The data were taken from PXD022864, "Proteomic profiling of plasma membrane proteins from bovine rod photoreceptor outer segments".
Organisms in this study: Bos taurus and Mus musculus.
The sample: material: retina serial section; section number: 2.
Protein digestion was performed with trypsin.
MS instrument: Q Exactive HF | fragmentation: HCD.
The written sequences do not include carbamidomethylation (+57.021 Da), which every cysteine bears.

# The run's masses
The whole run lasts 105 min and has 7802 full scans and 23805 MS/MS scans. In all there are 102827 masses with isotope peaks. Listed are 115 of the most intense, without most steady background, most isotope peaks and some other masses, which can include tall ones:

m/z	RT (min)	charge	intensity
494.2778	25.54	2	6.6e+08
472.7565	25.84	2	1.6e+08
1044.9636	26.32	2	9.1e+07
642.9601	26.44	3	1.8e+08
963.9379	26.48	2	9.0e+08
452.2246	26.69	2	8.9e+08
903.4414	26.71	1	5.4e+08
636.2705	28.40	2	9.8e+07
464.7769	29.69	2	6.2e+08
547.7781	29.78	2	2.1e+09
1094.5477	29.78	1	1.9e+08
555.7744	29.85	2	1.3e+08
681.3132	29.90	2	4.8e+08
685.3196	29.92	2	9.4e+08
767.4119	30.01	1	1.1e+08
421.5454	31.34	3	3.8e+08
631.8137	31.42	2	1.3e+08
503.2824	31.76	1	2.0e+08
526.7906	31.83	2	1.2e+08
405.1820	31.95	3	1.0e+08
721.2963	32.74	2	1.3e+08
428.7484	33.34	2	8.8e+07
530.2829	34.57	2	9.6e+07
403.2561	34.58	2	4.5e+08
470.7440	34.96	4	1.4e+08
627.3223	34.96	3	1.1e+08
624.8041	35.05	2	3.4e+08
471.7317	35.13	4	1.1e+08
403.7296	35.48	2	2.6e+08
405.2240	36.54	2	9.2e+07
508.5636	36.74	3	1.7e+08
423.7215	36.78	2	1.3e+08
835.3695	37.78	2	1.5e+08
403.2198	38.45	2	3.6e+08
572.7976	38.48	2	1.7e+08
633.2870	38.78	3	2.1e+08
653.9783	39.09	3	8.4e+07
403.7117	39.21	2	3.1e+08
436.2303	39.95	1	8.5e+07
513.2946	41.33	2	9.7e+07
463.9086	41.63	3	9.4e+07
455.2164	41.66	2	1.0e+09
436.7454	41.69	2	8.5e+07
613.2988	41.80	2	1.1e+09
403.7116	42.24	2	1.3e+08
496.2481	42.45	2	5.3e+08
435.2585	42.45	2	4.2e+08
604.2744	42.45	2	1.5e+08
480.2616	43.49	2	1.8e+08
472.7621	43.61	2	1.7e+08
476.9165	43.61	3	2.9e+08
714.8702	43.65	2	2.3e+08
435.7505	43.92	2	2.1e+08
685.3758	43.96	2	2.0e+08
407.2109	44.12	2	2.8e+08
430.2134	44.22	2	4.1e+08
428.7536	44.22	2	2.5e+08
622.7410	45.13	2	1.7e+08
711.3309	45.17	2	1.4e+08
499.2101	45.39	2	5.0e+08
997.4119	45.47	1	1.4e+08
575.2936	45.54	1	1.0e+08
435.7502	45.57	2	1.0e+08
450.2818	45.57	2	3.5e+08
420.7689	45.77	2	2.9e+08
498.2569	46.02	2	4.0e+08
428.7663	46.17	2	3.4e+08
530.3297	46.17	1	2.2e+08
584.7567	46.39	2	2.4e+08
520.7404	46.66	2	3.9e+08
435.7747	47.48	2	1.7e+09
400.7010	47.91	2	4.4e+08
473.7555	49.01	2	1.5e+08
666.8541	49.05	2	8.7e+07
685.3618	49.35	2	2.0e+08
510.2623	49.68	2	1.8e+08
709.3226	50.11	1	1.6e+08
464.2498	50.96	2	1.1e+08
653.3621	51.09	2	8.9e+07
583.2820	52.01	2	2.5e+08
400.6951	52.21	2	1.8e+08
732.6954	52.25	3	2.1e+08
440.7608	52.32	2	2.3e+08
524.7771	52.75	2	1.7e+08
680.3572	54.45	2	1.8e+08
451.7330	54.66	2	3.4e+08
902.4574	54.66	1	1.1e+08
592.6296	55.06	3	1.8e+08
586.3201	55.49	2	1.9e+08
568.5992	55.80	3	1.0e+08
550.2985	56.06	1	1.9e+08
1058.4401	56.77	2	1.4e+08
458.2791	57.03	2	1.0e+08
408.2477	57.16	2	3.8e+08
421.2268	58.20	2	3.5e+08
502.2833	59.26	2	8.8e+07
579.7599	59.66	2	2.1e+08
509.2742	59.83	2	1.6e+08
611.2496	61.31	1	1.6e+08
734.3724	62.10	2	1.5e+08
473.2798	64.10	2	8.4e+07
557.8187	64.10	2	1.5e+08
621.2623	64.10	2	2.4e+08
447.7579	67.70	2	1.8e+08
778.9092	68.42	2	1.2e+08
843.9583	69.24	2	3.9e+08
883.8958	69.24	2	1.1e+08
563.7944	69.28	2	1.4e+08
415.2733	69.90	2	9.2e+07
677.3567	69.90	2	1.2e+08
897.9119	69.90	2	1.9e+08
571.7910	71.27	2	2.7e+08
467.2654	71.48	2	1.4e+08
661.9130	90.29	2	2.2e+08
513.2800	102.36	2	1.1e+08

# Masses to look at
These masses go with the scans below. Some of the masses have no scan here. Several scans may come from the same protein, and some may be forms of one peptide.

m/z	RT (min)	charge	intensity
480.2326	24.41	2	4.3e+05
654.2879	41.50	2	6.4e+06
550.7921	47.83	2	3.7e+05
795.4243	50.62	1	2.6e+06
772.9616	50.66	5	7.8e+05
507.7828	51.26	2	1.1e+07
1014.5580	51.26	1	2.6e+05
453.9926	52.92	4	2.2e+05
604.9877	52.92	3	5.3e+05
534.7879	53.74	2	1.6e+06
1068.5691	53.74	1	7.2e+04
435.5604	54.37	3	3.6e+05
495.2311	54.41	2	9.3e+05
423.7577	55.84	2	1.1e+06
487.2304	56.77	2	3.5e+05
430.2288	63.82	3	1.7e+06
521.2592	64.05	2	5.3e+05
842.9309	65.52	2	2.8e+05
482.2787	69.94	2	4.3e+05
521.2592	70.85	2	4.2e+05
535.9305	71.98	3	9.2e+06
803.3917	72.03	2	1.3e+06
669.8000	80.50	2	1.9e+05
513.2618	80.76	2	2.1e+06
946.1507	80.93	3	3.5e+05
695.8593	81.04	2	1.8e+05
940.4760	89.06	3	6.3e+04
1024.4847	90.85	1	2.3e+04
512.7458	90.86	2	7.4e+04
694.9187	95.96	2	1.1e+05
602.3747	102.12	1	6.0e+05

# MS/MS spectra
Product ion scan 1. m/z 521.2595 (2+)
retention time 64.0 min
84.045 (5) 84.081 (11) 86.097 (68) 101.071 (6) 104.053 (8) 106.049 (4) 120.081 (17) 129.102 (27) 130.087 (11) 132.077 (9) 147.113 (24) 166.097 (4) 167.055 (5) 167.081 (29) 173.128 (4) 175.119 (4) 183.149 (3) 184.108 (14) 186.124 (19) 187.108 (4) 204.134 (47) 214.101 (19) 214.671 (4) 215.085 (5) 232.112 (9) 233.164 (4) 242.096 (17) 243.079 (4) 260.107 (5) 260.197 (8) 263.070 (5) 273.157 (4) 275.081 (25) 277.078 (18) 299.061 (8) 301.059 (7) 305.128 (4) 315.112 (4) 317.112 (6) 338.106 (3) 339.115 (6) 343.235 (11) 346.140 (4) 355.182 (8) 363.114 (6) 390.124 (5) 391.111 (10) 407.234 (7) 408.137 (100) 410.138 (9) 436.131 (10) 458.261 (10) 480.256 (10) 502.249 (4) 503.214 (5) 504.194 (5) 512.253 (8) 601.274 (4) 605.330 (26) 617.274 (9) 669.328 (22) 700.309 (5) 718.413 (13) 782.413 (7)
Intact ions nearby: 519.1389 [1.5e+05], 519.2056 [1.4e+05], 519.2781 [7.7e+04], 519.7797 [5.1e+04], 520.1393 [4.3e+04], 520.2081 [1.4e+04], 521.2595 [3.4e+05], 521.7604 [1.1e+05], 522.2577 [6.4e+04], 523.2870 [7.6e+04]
Peak identities: y1 = 147.113; y2 = 260.197; y3 = 407.234; y5 = 669.328; y6 = 782.413; b2 = 260.107; y1-H2O = 129.102; y1-NH3 = 130.087; y3-CH4SO = 343.235; y4-CH4SO = 458.261; y5-CH4SO = 605.330; y6-CH4SO = 718.413; b2-H2O = 242.096; b2-NH3 = 243.079; b3-H2O = 355.182; b4-H2O = 502.249; b5-H2O = 617.274; a1 = 101.071; a2 = 232.112; prec-H2O(2+) = 512.253; internal FDM[+15.9949] = 410.138; imm Q-NH3 = 84.045; imm K-NH3 = 84.081; imm L/I = 86.097; imm M = 104.053; imm F = 120.081
Sequences that fit: {"QMIFDM[+15.9949]LK": "99%"}
From: Cyclic nucleotide-gated channel beta-1 (Cngb1, E1AZ71)

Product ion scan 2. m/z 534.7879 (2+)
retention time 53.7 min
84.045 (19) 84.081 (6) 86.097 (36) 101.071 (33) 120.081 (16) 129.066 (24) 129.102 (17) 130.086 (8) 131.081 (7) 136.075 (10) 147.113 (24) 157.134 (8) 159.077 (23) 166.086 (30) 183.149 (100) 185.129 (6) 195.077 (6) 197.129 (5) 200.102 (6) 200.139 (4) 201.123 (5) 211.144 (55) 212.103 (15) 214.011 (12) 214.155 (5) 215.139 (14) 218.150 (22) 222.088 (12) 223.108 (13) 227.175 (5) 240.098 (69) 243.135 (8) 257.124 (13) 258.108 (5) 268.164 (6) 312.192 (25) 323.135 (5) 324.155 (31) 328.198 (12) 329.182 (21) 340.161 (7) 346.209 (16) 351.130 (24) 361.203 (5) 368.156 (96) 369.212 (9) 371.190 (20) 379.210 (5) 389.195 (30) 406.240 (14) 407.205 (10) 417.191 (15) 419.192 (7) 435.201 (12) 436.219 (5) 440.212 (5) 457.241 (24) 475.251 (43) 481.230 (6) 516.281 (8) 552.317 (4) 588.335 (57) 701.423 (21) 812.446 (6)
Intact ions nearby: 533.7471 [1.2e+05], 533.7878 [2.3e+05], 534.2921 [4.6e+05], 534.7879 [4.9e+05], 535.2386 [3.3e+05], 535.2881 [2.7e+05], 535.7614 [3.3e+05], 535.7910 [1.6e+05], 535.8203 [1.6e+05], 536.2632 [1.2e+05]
Peak identities: y1 = 147.113; y2 = 218.150; y3 = 346.209; y4 = 475.251; y5 = 588.335; y6 = 701.423; b2 = 240.098; b3 = 368.156; y1-H2O = 129.102; y1-NH3 = 130.086; y2-H2O = 200.139; y2-NH3 = 201.123; y3-H2O = 328.198; y3-NH3 = 329.182; y4-H2O = 457.241; y7-NH3 = 812.446; y7-H2O(2+) = 406.240; b2-H2O = 222.088; b3-NH3 = 351.130; a1 = 84.045; a2 = 212.103; a3 = 340.161; internal QA = 200.102; internal LE-CO = 215.139; internal LL = 227.175; internal LE = 243.135; internal QQ = 257.124; internal EQ = 258.108; internal LEQ = 371.190; imm K-NH3 = 84.081; imm L/I = 86.097; imm Q = 101.071
Sequences that fit: {"[-17.0265]-QQQLLEQAK": "99%"}
From: Cyclic nucleotide-gated channel beta-1 (Cngb1, E1AZ71)

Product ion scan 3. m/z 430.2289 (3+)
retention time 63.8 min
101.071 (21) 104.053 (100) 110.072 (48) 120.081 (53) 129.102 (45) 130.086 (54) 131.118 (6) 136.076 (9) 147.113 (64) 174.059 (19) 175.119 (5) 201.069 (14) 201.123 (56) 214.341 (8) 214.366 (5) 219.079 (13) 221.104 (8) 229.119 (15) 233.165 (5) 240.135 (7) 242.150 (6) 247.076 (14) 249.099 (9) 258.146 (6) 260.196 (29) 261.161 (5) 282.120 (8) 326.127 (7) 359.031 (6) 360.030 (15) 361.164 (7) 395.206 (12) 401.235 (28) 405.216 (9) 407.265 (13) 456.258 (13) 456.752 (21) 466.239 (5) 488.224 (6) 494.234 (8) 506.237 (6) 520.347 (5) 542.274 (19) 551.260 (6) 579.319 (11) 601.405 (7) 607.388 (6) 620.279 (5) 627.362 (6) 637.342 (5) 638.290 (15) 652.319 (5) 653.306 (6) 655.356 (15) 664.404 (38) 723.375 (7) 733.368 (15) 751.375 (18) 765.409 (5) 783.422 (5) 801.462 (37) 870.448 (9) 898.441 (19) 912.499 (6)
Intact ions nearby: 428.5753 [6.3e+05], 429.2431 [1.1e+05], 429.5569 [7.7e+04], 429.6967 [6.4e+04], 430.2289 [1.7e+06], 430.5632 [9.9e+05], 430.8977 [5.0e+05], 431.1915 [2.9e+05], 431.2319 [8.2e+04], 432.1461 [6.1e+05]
Peak identities: y1 = 147.113; y2 = 260.196; y3 = 407.265; y4 = 520.347; y5 = 607.388; y6 = 664.404; y7 = 801.462; y7(2+) = 401.235; y10(2+) = 579.319; b2 = 247.076; b4 = 488.224; y1-H2O = 129.102; y1-NH3 = 130.086; y8-NH3 = 912.499; y8-H2O(2+) = 456.258; y8-NH3(2+) = 456.752; b9-H2O(2+) = 506.237; a2 = 219.079; internal SL = 201.123; internal DL = 229.119; internal LF-CO = 233.165; internal GSL-H2O = 240.135; internal LQ = 242.150; internal GSL = 258.146; internal LF = 261.161; internal HGS = 282.120; internal HGSL = 395.206; internal GSLF = 405.216; internal DLQH = 494.234; imm Q = 101.071; imm M = 104.053; imm H = 110.072; imm F = 120.081
Sequences that fit: {"MDLQHGSLFLK": "99%"}
From: L-lactate dehydrogenase A chain (Ldha, P06151)

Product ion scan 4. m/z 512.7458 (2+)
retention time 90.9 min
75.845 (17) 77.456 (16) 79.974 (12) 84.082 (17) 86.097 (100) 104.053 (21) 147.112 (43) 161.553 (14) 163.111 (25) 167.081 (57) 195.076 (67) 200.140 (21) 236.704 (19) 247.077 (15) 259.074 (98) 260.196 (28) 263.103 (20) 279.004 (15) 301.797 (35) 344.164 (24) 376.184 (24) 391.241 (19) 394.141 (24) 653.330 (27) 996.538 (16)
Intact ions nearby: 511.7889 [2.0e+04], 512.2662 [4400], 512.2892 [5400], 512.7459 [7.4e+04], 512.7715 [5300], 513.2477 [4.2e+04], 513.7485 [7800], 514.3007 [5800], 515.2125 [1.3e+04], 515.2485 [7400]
Peak identities: y1 = 147.112; y2 = 260.196; y5 = 653.330; b2 = 259.074; b2-CH4SO = 195.076; a3 = 344.164; internal FD = 263.103; internal IFD = 376.184; internal FDM = 394.141; imm K-NH3 = 84.082; imm L/I = 86.097; imm M = 104.053
Sequences that fit: {"[-17.0265]-QM[+15.9949]IFDMLK": "99%"}
From: Cyclic nucleotide-gated channel beta-1 (Cngb1, E1AZ71)

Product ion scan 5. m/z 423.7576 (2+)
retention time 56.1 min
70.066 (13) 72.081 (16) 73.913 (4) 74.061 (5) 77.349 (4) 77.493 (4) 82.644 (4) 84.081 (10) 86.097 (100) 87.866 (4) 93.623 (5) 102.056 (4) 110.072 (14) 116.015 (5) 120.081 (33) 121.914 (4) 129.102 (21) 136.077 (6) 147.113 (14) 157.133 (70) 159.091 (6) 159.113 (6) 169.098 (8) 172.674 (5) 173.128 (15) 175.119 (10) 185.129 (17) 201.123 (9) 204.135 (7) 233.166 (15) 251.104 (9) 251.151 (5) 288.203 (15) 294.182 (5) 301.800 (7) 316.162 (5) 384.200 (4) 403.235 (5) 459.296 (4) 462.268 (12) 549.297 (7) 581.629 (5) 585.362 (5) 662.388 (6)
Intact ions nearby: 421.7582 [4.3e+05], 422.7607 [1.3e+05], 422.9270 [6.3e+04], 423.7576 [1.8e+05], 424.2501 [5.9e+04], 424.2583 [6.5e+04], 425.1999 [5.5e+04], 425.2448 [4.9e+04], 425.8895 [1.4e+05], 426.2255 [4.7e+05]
Peak identities: none made
Sequences that fit: no confident match

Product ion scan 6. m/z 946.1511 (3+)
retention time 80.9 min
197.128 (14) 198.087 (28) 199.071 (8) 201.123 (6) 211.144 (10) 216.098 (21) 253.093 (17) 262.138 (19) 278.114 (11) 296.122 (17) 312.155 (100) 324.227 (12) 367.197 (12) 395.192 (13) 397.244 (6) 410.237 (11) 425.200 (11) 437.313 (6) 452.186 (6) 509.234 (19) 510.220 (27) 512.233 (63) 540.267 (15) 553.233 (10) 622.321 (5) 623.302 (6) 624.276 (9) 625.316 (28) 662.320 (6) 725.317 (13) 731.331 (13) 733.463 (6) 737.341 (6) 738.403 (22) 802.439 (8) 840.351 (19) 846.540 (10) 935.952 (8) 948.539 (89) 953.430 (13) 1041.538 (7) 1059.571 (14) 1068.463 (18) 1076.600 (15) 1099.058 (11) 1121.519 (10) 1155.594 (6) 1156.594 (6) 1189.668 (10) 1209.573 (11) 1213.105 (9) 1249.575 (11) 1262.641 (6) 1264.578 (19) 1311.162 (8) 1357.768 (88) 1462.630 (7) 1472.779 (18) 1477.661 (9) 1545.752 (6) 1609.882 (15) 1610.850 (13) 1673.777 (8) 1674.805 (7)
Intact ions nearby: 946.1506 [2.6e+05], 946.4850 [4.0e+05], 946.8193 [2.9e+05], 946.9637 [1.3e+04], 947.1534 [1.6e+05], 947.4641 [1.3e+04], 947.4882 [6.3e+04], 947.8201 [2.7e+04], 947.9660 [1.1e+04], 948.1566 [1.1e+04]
Peak identities: y2 = 262.138; y3 = 425.200; y4 = 512.233; y5 = 625.316; y6 = 738.403; y8 = 948.539; y9 = 1076.600; y10 = 1189.668; y12 = 1357.768; y13 = 1472.779; y14 = 1609.882; y19(2+) = 1041.538; y20(2+) = 1099.058; y21(2+) = 1155.594; y22(2+) = 1213.105; y23(2+) = 1262.641; y24(2+) = 1311.162; b2 = 216.098; y9-NH3 = 1059.571; b2-H2O = 198.087; b2-NH3 = 199.071; b3-NH3 = 296.122; b4-NH3 = 395.192; b5-H2O = 509.234; b5-NH3 = 510.220; b6-H2O = 622.321; b6-NH3 = 623.302; b7-H2O = 737.341; b12-H2O = 1209.573; b14-NH3 = 1462.630; b14-H2O(2+) = 731.331; b18-H2O(2+) = 935.952; internal PV = 197.128; internal IS = 201.123; internal PL = 211.144; internal HD = 253.093; internal PVD = 312.155; internal PLL = 324.227; internal PALQ = 410.237; internal PLLI = 437.313; internal AQHD = 452.186; internal PVDID = 540.267
Sequences that fit: {"QSPVDIDTATAQHDPALQPLLISYDK": "99%"}
From: Carbonic anhydrase 2 (Ca2, P00920)

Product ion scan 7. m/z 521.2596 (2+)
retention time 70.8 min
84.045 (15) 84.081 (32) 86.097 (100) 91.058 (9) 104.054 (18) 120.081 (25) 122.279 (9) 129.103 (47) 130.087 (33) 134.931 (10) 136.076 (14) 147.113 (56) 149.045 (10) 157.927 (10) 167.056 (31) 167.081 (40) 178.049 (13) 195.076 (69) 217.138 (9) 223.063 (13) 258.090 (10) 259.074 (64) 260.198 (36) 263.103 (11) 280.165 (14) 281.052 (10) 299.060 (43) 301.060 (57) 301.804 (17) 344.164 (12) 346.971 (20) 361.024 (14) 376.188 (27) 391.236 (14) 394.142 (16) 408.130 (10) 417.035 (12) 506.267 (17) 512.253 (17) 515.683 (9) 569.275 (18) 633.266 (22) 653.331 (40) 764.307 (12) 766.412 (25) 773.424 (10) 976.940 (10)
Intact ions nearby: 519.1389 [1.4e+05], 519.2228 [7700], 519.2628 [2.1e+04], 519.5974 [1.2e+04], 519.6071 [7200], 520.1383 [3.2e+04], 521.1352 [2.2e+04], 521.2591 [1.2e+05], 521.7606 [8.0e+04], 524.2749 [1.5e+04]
Relative to scan 4, this peptide measures about 17.03 Da heavier. Recurring here: scan 4's y1, y2 and y5.
Peak identities: y1 = 147.113; y2 = 260.198; y3 = 391.236; y4 = 506.267; y5 = 653.331; y6 = 766.412; y1-H2O = 129.103; y1-NH3 = 130.087; b2-H2O = 258.090; b2-NH3 = 259.074; b5-H2O = 633.266; b6-H2O = 764.307; prec-H2O(2+) = 512.253; internal FD = 263.103; internal IFD = 376.188; internal FDM = 394.142; imm Q-NH3 = 84.045; imm K-NH3 = 84.081; imm L/I = 86.097; imm M = 104.054; imm F = 120.081
Sequences that fit: {"QM[+15.9949]IFDMLK": "99%"}
From: Cyclic nucleotide-gated channel beta-1 (Cngb1, E1AZ71)

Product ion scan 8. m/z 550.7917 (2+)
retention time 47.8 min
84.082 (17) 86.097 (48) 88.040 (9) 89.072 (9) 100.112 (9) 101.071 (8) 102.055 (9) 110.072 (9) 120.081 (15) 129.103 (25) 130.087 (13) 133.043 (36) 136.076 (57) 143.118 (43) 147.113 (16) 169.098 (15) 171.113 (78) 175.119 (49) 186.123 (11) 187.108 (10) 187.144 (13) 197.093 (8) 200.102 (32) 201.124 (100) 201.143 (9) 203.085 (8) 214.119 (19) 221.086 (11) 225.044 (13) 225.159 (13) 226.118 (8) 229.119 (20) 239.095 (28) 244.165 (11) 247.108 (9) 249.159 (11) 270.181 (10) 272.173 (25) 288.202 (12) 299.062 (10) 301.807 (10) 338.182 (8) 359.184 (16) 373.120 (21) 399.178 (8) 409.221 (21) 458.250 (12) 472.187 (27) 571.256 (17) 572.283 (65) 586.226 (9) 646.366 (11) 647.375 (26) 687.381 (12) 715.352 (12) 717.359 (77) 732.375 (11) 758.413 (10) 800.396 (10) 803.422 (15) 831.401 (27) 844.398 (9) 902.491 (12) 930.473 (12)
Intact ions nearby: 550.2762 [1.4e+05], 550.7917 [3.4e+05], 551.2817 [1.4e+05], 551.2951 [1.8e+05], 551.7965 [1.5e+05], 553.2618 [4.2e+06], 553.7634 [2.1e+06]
Peak identities: y1 = 147.113; y6 = 717.359; y6(2+) = 359.184; y7 = 831.401; y8 = 930.473; b2 = 171.113; b3 = 270.181; y1-H2O = 129.103; y1-NH3 = 130.087; a2 = 143.118; internal PCD = 373.120; internal PCDV = 472.187; internal PCDVV = 571.256; imm K-NH3 = 84.082; imm D = 88.040; imm C(cam) = 133.043
Sequences that fit: {"VAVNPCDVVK": "70%", "something unlisted": "30%"}
From: Mitochondrial glutamate carrier 1 (Slc25a22, Q9D6M3), if the peptide is right

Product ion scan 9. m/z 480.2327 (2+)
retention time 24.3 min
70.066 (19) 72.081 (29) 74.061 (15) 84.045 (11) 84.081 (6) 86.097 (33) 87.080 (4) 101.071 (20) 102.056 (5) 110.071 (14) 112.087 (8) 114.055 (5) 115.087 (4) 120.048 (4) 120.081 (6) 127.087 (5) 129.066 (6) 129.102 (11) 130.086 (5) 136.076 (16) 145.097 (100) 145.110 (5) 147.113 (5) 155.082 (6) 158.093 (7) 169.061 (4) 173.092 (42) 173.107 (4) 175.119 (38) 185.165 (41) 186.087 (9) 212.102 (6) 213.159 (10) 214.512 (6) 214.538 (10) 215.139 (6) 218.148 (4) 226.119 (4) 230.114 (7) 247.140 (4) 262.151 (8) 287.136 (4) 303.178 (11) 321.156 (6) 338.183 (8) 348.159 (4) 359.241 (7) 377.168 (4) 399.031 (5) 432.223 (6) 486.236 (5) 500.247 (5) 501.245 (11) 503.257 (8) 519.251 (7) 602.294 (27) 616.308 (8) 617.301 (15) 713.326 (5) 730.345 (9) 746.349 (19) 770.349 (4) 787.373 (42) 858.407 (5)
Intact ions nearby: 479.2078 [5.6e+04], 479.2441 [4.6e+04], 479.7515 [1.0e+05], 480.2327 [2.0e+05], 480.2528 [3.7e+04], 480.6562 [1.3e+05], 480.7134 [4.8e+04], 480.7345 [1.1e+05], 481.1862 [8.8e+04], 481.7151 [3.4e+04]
Peak identities: y1 = 175.119; y2 = 338.183; y3 = 501.245; y4 = 602.294; y5 = 730.345; y6 = 787.373; y7 = 858.407; b2 = 173.092; b3 = 230.114; y1-NH3 = 158.093; y2-NH3 = 321.156; y5-NH3 = 713.326; y6-NH3 = 770.349; b2-H2O = 155.082; b3-H2O = 212.102; a1 = 74.061; a2 = 145.097; internal AG = 129.066; internal GQ = 186.087; internal GQT = 287.136; imm Q-NH3 = 84.045; imm Q = 101.071; imm R-NH3 = 112.087; imm Y = 136.076
Sequences that fit: {"TAGQTYYR": "99%"}
From: Cyclic nucleotide-gated channel beta-1 (Cngb1, E1AZ71)

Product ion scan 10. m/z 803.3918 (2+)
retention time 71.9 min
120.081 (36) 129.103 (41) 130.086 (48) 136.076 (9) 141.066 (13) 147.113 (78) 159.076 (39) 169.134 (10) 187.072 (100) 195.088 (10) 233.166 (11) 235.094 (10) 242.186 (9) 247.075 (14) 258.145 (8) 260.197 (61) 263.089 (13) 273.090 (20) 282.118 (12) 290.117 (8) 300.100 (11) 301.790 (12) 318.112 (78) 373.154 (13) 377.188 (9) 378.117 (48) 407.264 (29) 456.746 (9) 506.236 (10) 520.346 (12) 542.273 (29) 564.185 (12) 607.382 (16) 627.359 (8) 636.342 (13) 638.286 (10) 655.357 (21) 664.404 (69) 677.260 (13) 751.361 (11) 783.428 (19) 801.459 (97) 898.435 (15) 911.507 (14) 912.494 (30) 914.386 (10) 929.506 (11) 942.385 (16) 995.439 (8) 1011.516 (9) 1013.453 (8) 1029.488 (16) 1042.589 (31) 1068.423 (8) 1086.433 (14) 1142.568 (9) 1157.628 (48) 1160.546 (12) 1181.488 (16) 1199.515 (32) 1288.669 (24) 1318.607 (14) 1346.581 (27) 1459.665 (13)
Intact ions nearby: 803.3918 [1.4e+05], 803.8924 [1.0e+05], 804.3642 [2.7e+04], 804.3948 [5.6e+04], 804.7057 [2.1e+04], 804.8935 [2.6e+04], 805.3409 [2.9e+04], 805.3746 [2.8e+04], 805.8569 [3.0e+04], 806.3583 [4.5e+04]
Relative to scan 3, the neutral mass is about 317.10 Da heavier. Recurring here: scan 3's y1, y2, y3, y4, y5, y6 and y7. Moved by the same mass: scan 3's b2 to 564.185 (b5 here).
Peak identities: y1 = 147.113; y2 = 260.197; y3 = 407.264; y4 = 520.346; y5 = 607.382; y6 = 664.404; y7 = 801.459; y8 = 929.506; y9 = 1042.589; y10 = 1157.628; y11 = 1288.669; b2 = 187.072; b3 = 318.112; b5 = 564.185; b6 = 677.260; b8 = 942.385; b10 = 1086.433; b11 = 1199.515; b12 = 1346.581; b13 = 1459.665; y1-H2O = 129.103; y1-NH3 = 130.086; y2-H2O = 242.186; y8-H2O = 911.507; y8-NH3 = 912.494; y8-NH3(2+) = 456.746; b3-H2O = 300.100; b10-H2O = 1068.423; b11-H2O = 1181.488; a2 = 159.076; a3 = 290.117; a8 = 914.386; internal HG = 195.088; internal MM-CO = 235.094; internal MD = 247.075; internal GSL = 258.145; internal MM = 263.089; internal HGS = 282.118; internal MMD = 378.117; imm F = 120.081
Sequences that fit: {"GEMMDLQHGSLFLK": "99%"}
From: L-lactate dehydrogenase A chain (Ldha, P06151)

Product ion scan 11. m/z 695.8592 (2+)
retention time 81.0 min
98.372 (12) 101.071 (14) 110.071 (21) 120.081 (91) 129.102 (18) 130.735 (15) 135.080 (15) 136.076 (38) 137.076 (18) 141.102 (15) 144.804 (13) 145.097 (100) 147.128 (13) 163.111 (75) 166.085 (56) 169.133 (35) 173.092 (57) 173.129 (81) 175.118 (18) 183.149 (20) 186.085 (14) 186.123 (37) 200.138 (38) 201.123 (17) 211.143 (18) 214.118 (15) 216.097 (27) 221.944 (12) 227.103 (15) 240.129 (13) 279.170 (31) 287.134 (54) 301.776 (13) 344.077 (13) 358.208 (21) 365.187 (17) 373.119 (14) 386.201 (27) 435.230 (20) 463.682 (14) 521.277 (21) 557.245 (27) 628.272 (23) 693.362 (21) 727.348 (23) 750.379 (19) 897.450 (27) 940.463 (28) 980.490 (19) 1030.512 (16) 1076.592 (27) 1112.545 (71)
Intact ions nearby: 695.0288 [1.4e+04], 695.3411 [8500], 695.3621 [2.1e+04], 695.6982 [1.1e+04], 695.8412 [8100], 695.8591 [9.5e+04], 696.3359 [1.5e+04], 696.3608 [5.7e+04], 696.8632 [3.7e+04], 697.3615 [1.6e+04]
Peak identities: y1 = 166.085; y2 = 279.170; b2 = 173.092; b3 = 287.134; b4 = 386.201; b7 = 693.362; b8 = 750.379; b9 = 897.450; b11 = 1112.545; b10-H2O = 980.490; a2 = 145.097; a4 = 358.208; internal AN = 186.085; internal NV-CO = 186.123; internal NV = 214.118; internal TN = 216.097; imm H = 110.071; imm F = 120.081
Sequences that fit: {"TANVVAHGFTNLF": "99%"}
From: Cyclic nucleotide-gated channel beta-1 (Cngb1, E1AZ71)

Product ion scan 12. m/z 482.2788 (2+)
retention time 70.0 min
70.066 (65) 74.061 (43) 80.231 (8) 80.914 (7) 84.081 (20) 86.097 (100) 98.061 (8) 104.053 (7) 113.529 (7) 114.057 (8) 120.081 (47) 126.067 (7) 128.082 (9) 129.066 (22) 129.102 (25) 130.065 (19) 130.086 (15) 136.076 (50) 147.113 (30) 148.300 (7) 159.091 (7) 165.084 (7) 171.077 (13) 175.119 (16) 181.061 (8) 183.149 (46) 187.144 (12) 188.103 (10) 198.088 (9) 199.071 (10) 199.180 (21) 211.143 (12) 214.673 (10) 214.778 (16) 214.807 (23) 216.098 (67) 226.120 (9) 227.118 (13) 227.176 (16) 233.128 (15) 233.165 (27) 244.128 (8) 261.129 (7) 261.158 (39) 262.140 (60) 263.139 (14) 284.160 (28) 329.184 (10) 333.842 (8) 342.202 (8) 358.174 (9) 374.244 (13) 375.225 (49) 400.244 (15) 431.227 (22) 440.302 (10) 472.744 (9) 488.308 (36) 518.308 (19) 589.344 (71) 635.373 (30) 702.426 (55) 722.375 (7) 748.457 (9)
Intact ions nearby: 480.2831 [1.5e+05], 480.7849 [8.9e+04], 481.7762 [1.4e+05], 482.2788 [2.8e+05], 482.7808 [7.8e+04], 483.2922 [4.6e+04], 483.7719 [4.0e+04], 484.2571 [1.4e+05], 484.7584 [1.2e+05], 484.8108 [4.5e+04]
Peak identities: y1 = 147.113; y2 = 262.140; y3 = 375.225; y4 = 488.308; y5 = 635.373; y6 = 748.457; b2 = 216.098; b3 = 329.184; b5 = 589.344; b6 = 702.426; y1-H2O = 129.102; y1-NH3 = 130.086; y2-H2O = 244.128; b2-H2O = 198.088; b2-NH3 = 199.071; a1 = 74.061; a2 = 188.103; internal IL-CO = 199.180; internal IL = 227.176; internal LF-CO = 233.165; internal LF = 261.158; internal ILD = 342.202; internal LFI = 374.244; imm K-NH3 = 84.081; imm L/I = 86.097; imm F = 120.081
Sequences that fit: {"TNLFILDK": "99%"}
From: Cyclic nucleotide-gated channel beta-1 (Cngb1, E1AZ71)

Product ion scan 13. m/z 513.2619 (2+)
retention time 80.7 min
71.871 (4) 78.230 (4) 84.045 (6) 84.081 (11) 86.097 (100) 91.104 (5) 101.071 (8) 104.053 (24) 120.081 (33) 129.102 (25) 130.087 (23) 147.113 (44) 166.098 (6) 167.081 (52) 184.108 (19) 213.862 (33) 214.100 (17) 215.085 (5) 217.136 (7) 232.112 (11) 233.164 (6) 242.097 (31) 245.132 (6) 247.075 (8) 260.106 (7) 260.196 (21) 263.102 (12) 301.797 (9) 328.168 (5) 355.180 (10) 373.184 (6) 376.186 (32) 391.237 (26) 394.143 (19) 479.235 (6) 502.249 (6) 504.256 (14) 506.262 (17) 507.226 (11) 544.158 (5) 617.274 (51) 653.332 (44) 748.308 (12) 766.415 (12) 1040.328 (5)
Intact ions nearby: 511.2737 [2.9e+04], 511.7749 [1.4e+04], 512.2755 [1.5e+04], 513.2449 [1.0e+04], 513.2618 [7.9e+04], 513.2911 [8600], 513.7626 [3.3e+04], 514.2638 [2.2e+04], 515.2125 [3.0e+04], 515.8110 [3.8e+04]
Compared with scan 1, the neutral mass is about 16.00 Da lighter. Recurring here: that scan's b2, y1 and y2. Shifted by that mass: that scan's y3 to 391.237, y5 to 653.332, y6 to 766.415.
Peak identities: y1 = 147.113; y2 = 260.196; y3 = 391.237; y4 = 506.262; y5 = 653.332; y6 = 766.415; b2 = 260.106; y1-H2O = 129.102; y1-NH3 = 130.087; b2-H2O = 242.097; b3-H2O = 355.180; b4-H2O = 502.249; b5-H2O = 617.274; b6-H2O = 748.308; a1 = 101.071; a2 = 232.112; prec-H2O(2+) = 504.256; internal MI-CO = 217.136; internal MI = 245.132; internal DM = 247.075; internal FD = 263.102; internal IFD = 376.186; internal FDM = 394.143; internal MIFD = 507.226; imm Q-NH3 = 84.045; imm K-NH3 = 84.081; imm L/I = 86.097; imm M = 104.053; imm F = 120.081
Sequences that fit: {"QMIFDMLK": "99%"}
From: Cyclic nucleotide-gated channel beta-1 (Cngb1, E1AZ71)

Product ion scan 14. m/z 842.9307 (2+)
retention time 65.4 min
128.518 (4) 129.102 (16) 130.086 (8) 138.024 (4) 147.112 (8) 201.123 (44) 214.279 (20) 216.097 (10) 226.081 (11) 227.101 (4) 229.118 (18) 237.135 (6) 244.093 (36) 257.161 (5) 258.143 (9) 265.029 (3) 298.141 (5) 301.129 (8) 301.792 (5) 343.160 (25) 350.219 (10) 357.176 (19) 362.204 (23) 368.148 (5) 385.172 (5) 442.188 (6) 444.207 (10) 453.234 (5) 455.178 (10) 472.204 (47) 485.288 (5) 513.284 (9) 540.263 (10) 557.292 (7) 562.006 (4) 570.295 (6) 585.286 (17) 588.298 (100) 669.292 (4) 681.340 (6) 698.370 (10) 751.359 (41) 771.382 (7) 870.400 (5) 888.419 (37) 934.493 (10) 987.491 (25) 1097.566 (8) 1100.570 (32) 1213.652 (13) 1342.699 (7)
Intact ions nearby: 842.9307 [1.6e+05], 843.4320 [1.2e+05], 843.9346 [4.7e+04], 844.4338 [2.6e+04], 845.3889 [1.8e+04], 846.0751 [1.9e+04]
Peak identities: y1 = 147.112; y3 = 362.204; y5 = 588.298; y6 = 751.359; y7 = 888.419; y8 = 987.491; y9 = 1100.570; y10 = 1213.652; y11 = 1342.699; b2 = 229.118; b3 = 343.160; b4 = 472.204; b5 = 585.286; b6 = 698.370; b8 = 934.493; b9 = 1097.566; y1-H2O = 129.102; y1-NH3 = 130.086; y2-H2O = 257.161; y2-NH3 = 258.143; b4-NH3 = 455.178; b6-NH3 = 681.340; a2 = 201.123; a4 = 444.207; a5 = 557.292; internal SQ = 216.097; internal NE-H2O = 226.081; internal PE = 227.101; internal VH = 237.135; internal NE = 244.093; internal HY = 301.129; internal LVH = 350.219; internal LNE = 357.176; internal LVHY = 513.284
Sequences that fit: {"DLNEILVHYPESQK": "99%"}
From: Cyclic nucleotide-gated channel beta-1 (Cngb1, E1AZ71)

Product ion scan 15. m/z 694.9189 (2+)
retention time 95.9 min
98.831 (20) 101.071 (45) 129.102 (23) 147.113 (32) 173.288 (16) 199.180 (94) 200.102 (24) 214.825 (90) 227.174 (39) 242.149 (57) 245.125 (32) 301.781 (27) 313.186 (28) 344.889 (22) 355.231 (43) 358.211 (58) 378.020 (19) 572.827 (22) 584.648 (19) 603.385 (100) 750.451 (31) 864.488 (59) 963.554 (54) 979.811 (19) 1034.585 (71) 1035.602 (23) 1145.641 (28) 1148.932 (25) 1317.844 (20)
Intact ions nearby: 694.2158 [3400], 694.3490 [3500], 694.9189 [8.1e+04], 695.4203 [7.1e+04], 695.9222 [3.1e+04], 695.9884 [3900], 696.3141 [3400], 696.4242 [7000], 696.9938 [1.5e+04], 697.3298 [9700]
Peak identities: y1 = 147.113; y5 = 603.385; y6 = 750.451; y7 = 864.488; y8 = 963.554; y9 = 1034.585; b2 = 227.174; b3 = 355.231; y1-H2O = 129.102; y10-NH3 = 1145.641; a2 = 199.180; internal QA = 200.102; internal LQ = 242.149; internal FP = 245.125; internal LQA = 313.186; internal PFL = 358.211; imm Q = 101.071
Sequences that fit: {"ILQAVNFPFLVK": "99%"}
From: cAMP-dependent protein kinase catalytic subunit alpha (Prkaca, P05132)

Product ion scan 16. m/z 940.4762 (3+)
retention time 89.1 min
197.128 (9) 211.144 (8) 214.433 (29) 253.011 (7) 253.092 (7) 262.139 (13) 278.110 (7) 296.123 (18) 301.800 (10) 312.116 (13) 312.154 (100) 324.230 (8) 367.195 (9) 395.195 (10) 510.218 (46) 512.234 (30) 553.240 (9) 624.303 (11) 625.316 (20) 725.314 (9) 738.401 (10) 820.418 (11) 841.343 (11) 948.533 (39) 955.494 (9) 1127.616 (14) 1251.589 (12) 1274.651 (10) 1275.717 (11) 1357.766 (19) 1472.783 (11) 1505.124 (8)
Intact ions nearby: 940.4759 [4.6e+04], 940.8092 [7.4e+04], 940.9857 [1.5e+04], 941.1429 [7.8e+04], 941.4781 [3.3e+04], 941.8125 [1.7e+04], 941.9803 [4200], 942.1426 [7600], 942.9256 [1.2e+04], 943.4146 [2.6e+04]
Against scan 6, the neutral mass is about 17.02 Da lighter. Shared peaks include that scan's y2, y4, y5, y6, y8, y12 and y13.
Peak identities: y2 = 262.139; y4 = 512.234; y5 = 625.316; y6 = 738.401; y8 = 948.533; y12 = 1357.766; y13 = 1472.783; y17(2+) = 955.494; b3 = 296.123; b4 = 395.195; b5 = 510.218; b3-H2O = 278.110; a4 = 367.195; internal PV = 197.128; internal PL = 211.144; internal HD = 253.092; internal PVD = 312.154; internal PLL = 324.230
Sequences that fit: {"[-17.0265]-QSPVDIDTATAQHDPALQPLLISYDK": "90%"}
From: Carbonic anhydrase 2 (Ca2, P00920)

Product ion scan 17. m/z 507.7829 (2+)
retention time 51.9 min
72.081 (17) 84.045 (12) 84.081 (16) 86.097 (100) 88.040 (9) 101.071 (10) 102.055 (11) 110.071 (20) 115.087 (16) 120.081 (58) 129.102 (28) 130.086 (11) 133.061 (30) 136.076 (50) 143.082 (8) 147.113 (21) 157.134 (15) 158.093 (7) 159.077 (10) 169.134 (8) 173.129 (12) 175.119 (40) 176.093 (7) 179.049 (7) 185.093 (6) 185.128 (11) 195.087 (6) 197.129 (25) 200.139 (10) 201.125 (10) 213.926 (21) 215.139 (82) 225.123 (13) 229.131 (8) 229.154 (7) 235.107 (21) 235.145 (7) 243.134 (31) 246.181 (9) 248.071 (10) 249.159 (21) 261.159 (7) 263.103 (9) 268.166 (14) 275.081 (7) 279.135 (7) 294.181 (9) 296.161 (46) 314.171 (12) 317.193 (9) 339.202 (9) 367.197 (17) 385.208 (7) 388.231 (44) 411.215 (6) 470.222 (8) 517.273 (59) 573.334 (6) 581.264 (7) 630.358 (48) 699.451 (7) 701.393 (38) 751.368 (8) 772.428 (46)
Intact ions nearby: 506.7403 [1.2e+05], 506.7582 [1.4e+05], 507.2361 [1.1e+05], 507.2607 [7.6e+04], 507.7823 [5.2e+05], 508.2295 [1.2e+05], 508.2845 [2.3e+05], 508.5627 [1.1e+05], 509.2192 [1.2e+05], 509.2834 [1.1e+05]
Peak identities: y1 = 175.119; y3 = 317.193; y4 = 388.231; y5 = 517.273; y6 = 630.358; y7 = 701.393; y8 = 772.428; b2 = 243.134; b3 = 314.171; b4 = 385.208; y1-NH3 = 158.093; y2-NH3 = 229.131; b2-H2O = 225.123; b3-H2O = 296.161; b4-H2O = 367.197; a1 = 102.055; a2 = 215.139; internal AA-CO = 115.087; internal AA = 143.082; internal LA-CO = 157.134; internal LA = 185.128; imm E-H2O = 84.045; imm L/I = 86.097
Sequences that fit: {"ELAALEAAAR": "99%"}
From: Cyclic nucleotide-gated channel beta-1 (Cngb1, E1AZ71)

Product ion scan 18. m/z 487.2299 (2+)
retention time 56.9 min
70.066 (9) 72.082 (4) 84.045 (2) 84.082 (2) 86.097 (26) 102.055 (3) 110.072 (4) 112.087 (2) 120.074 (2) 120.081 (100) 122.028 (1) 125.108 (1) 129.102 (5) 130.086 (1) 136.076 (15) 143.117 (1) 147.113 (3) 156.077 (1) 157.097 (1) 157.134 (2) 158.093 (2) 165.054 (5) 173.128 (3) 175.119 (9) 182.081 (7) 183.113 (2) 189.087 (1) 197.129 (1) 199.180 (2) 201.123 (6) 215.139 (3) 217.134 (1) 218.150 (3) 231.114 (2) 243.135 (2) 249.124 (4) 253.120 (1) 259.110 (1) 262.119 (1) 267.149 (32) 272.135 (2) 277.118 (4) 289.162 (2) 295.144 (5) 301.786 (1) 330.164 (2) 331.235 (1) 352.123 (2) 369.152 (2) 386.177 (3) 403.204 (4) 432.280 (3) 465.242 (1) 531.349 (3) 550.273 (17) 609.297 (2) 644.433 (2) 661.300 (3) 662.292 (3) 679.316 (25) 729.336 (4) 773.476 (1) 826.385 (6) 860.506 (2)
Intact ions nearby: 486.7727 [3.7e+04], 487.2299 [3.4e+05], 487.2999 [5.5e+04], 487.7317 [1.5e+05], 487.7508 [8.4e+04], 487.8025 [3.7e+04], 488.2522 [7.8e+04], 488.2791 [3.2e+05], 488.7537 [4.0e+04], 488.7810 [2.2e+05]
Peak identities: y1 = 175.119; y2 = 289.162; y3 = 403.204; y4 = 550.273; y5 = 679.316; y6 = 826.385; b2 = 295.144; y1-NH3 = 158.093; y2-NH3 = 272.135; y3-NH3 = 386.177; y5-H2O = 661.300; y5-NH3 = 662.292; a2 = 267.149; internal FE-CO = 249.124; internal FE-H2O = 259.110; internal FN = 262.119; internal FE = 277.118; imm E-H2O = 84.045; imm E = 102.055; imm R-NH3 = 112.087; imm F = 120.081
Sequences that fit: {"FFEFNNR": "99%"}
From: Cyclic nucleotide-gated channel beta-1 (Cngb1, E1AZ71)

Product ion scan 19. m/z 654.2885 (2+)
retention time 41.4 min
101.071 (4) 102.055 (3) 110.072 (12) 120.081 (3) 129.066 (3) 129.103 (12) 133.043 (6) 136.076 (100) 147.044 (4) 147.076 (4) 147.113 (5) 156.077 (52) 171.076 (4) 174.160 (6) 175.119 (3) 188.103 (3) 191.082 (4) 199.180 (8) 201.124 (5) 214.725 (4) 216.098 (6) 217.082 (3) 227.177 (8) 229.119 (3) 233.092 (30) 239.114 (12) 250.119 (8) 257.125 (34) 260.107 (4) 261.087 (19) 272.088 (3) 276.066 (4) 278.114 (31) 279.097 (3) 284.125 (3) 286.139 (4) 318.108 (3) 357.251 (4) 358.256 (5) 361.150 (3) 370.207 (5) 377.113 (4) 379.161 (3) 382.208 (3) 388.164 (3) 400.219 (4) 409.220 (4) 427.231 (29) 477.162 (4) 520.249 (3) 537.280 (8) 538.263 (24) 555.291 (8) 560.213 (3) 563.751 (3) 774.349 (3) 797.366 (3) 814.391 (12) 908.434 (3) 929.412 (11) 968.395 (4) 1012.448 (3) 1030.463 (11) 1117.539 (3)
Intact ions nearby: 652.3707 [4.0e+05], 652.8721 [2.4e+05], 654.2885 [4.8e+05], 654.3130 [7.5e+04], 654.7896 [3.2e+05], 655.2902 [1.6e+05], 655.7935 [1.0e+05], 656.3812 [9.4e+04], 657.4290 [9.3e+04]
Peak identities: y1 = 156.077; y2 = 257.125; y3 = 370.207; y4 = 427.231; y5 = 555.291; y7 = 814.391; y8 = 929.412; y9 = 1030.463; b2 = 278.114; b3 = 379.161; y2-H2O = 239.114; y4-H2O = 409.220; y5-H2O = 537.280; y5-NH3 = 538.263; y7-NH3 = 797.366; y9-H2O = 1012.448; y10-H2O(2+) = 563.751; b2-NH3 = 261.087; b3-H2O = 361.150; b4-NH3 = 477.162; a2 = 250.119; internal NT-CO = 188.103; internal NT = 216.098; internal TD = 217.082; internal CV = 260.107; internal DC = 276.066; internal TDC = 377.113; internal CVQ = 388.164; internal QGLT = 400.219; imm Q = 101.071; imm H = 110.072; imm C(cam) = 133.043; imm Y = 136.076
Sequences that fit: {"YNTDCVQGLTH": "99%"}
From: Sodium/potassium-transporting ATPase subunit alpha-3 (Atp1a3, Q6PIC6)

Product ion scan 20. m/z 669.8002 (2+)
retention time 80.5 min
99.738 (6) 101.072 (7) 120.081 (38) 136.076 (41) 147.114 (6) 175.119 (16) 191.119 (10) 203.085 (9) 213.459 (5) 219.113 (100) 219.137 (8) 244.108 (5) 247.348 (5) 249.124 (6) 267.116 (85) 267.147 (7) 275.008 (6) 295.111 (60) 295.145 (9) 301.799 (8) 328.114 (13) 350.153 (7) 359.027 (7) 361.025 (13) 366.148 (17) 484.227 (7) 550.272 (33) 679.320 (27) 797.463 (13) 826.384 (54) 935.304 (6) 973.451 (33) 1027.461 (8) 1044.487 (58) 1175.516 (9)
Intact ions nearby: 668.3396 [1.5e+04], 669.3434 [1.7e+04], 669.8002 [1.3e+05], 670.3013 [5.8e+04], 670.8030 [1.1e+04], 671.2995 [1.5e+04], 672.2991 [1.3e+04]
Relative to scan 18, this peptide measures about 365.14 Da heavier. The peaks in common include that scan's y1, y4, y5 and y6.
Peak identities: y1 = 175.119; y4 = 550.272; y5 = 679.320; y6 = 826.384; y7 = 973.451; y8 = 1044.487; y9 = 1175.516; b2 = 295.111; b3 = 366.148; y8-NH3 = 1027.461; a2 = 267.116; internal AF-CO = 191.119; internal MA = 203.085; internal AF = 219.113; internal FF-CO = 267.147; internal FF = 295.145; internal MAF = 350.153; imm F = 120.081; imm Y = 136.076
Sequences that fit: {"YMAFFEFNNR": "99%"}
From: Cyclic nucleotide-gated channel beta-1 (Cngb1, E1AZ71)

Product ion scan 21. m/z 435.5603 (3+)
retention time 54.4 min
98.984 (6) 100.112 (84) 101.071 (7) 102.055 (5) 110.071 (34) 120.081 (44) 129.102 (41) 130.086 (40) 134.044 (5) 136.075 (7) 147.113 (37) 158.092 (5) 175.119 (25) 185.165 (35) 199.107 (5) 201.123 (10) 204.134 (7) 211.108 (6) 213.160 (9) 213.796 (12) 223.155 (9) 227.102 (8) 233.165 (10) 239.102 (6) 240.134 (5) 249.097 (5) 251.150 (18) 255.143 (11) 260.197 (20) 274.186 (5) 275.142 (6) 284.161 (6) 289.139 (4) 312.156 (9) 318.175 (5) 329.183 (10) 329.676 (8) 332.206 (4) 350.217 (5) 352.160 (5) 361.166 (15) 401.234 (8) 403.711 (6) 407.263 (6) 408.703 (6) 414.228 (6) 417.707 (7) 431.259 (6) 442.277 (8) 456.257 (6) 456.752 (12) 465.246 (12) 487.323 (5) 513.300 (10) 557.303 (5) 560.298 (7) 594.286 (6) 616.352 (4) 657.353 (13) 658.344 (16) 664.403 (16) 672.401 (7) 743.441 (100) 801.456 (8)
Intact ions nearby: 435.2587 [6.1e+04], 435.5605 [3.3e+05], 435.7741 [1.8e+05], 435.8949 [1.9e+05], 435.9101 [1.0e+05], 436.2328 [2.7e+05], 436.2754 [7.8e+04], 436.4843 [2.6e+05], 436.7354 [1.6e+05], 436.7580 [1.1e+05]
Against scan 3, the neutral mass is about 15.99 Da heavier. Recurring here: that scan's y1, y2, y3, y6, y7 and y7(2+).
Peak identities: y1 = 147.113; y2 = 260.197; y3 = 407.263; y3(2+) = 204.134; y6 = 664.403; y7 = 801.456; y7(2+) = 401.234; y1-H2O = 129.102; y1-NH3 = 130.086; y8-H2O(2+) = 456.257; y8-NH3(2+) = 456.752; y9-NH3(2+) = 513.300; b3-CH4SO = 312.156; prec-CH4SO(3+) = 414.228; imm Q = 101.071; imm H = 110.071; imm F = 120.081
Sequences that fit: {"M[+15.9949]DLQHGSLFLK": "99%"}
From: L-lactate dehydrogenase A chain (Ldha, P06151)

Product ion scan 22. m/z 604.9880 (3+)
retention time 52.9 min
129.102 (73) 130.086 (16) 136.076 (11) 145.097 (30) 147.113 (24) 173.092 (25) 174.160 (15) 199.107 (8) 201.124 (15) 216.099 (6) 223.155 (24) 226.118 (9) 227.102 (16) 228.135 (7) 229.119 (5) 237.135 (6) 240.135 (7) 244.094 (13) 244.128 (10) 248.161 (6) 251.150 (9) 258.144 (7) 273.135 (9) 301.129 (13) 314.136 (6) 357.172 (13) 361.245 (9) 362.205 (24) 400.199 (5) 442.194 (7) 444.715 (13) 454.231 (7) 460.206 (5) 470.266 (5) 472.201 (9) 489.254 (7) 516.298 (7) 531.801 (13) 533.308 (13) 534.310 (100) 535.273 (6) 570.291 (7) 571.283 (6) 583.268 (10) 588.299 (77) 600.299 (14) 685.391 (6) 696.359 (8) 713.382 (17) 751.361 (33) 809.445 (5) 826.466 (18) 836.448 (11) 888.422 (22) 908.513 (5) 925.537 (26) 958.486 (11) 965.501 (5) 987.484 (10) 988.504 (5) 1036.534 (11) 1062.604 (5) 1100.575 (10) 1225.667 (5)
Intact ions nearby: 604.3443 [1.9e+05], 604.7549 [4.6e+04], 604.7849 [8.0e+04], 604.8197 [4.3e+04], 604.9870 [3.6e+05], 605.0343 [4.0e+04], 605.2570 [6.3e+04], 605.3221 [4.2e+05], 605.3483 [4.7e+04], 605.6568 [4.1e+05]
Against scan 14, this peptide measures about 128.10 Da heavier. Shared peaks include that scan's y1, y3, y5, y6, y7, y8 and y9. Shifted by that mass: scan 14's b4 to 600.299 (b5 here), b5 to 713.382 (b6 here), b6 to 826.466 (b7 here), b8 to 1062.604 (b9 here), b9 to 1225.667 (b10 here).
Peak identities: y1 = 147.113; y3 = 362.205; y5 = 588.299; y6 = 751.361; y7 = 888.422; y7(2+) = 444.715; y8 = 987.484; y9 = 1100.575; b2 = 244.128; b5 = 600.299; b6 = 713.382; b7 = 826.466; b8 = 925.537; b9 = 1062.604; b9(2+) = 531.801; b10 = 1225.667; y1-H2O = 129.102; y1-NH3 = 130.086; y2-NH3 = 258.144; y3-NH3(2+) = 173.092; y5-H2O = 570.291; b2-H2O = 226.118; b2-NH3 = 227.102; b4-NH3 = 454.231; b5-NH3 = 583.268; b6-NH3 = 696.359; b7-NH3 = 809.445; b8-NH3 = 908.513; a6 = 685.391; internal DL-CO = 201.124; internal SQ = 216.099; internal LN = 228.135; internal DL = 229.119; internal VH = 237.135; internal NE = 244.094; internal HY-CO = 273.135; internal HY = 301.129; internal PES = 314.136; internal VHY = 400.199; internal PESQ = 442.194; internal DLNE = 472.201; imm Y = 136.076
Sequences that fit: {"KDLNEILVHYPESQK": "99%"}
From: Cyclic nucleotide-gated channel beta-1 (Cngb1, E1AZ71)
Likely co-fragmented peptide: TAAENDFVTLK/2 at m/z 604.81, with y3 = 361.245; y7 = 836.448; y8 = 965.501; y9 = 1036.534

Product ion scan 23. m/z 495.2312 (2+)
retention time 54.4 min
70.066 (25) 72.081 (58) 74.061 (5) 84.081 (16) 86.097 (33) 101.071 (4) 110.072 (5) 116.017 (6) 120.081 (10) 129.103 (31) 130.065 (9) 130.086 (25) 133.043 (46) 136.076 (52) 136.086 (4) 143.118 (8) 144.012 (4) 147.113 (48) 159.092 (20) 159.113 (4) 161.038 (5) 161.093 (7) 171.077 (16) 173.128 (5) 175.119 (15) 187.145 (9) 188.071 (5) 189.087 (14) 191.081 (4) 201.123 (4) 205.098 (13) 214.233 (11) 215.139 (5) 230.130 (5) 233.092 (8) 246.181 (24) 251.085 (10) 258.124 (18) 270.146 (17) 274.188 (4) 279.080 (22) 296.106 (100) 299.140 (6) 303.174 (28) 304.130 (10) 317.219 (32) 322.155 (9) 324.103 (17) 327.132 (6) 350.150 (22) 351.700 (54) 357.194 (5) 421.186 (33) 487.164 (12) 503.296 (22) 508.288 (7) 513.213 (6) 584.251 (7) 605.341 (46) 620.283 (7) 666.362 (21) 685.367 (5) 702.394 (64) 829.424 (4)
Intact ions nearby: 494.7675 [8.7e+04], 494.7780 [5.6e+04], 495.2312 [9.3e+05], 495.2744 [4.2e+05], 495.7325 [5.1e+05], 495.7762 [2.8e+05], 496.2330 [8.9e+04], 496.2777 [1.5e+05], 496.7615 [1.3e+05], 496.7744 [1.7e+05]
Peak identities: y1 = 147.113; y2 = 246.181; y3 = 317.219; y4 = 503.296; y5 = 666.362; y6 = 829.424; b2 = 324.103; b3 = 487.164; y1-H2O = 129.103; y1-NH3 = 130.086; a1 = 133.043; a2 = 296.106; internal WA-CO = 230.130; internal WA = 258.124; internal YY-CO = 299.140; internal YW-CO = 322.155; internal YY = 327.132; internal YW = 350.150; internal WAV = 357.194; internal YWA = 421.186; internal YYW = 513.213; internal YYWA = 584.251; imm V = 72.081; imm K-NH3 = 84.081; imm Y = 136.076; imm W = 159.092
Sequences that fit: {"CYYWAVK": "99%"}
From: Cyclic nucleotide-gated channel beta-1 (Cngb1, E1AZ71)

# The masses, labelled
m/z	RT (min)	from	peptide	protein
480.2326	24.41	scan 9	TAGQTYYR	Cngb1
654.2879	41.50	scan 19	YNTDCVQGLTH	Atp1a3
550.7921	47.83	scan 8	VAVNPCDVVK (uncertain)	Slc25a22, if the peptide is right
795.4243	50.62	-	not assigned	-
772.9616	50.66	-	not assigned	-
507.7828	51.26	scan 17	ELAALEAAAR	Cngb1
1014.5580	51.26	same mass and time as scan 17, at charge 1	ELAALEAAAR	Cngb1
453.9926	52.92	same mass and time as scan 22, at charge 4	KDLNEILVHYPESQK	Cngb1
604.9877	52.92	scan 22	KDLNEILVHYPESQK	Cngb1
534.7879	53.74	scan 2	[-17.0265]-QQQLLEQAK	Cngb1
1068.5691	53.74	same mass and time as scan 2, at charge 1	[-17.0265]-QQQLLEQAK	Cngb1
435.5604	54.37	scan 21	M[+15.9949]DLQHGSLFLK	Ldha
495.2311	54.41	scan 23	CYYWAVK	Cngb1
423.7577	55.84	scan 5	not assigned	-
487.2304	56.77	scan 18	FFEFNNR	Cngb1
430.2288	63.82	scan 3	MDLQHGSLFLK	Ldha
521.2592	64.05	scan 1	QMIFDM[+15.9949]LK	Cngb1
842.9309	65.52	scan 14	DLNEILVHYPESQK	Cngb1
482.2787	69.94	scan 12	TNLFILDK	Cngb1
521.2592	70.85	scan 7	QM[+15.9949]IFDMLK	Cngb1
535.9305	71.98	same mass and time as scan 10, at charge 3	GEMMDLQHGSLFLK	Ldha
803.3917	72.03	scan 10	GEMMDLQHGSLFLK	Ldha
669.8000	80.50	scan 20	YMAFFEFNNR	Cngb1
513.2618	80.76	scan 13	QMIFDMLK	Cngb1
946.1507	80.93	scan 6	QSPVDIDTATAQHDPALQPLLISYDK	Ca2
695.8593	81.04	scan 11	TANVVAHGFTNLF	Cngb1
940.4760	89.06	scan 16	[-17.0265]-QSPVDIDTATAQHDPALQPLLISYDK	Ca2
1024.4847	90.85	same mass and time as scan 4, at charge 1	[-17.0265]-QM[+15.9949]IFDMLK	Cngb1
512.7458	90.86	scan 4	[-17.0265]-QM[+15.9949]IFDMLK	Cngb1
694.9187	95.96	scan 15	ILQAVNFPFLVK	Prkaca
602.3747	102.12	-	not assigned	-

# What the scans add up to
- Scans 1, 2, 4, 7, 9, 11, 12, 13, 14, 17, 18, 20, 22 and 23: 11 peptides of Cyclic nucleotide-gated channel beta-1 (Cngb1, E1AZ71). These scans cover residues 845-854, 911-917, 963-970, 1045-1052, 1119-1150 and 1214-1232 of its 1325 residues.
- Scans 3, 10 and 21: 2 peptides of L-lactate dehydrogenase A chain (Ldha, P06151). These scans cover residues 60-73 of its 332 residues.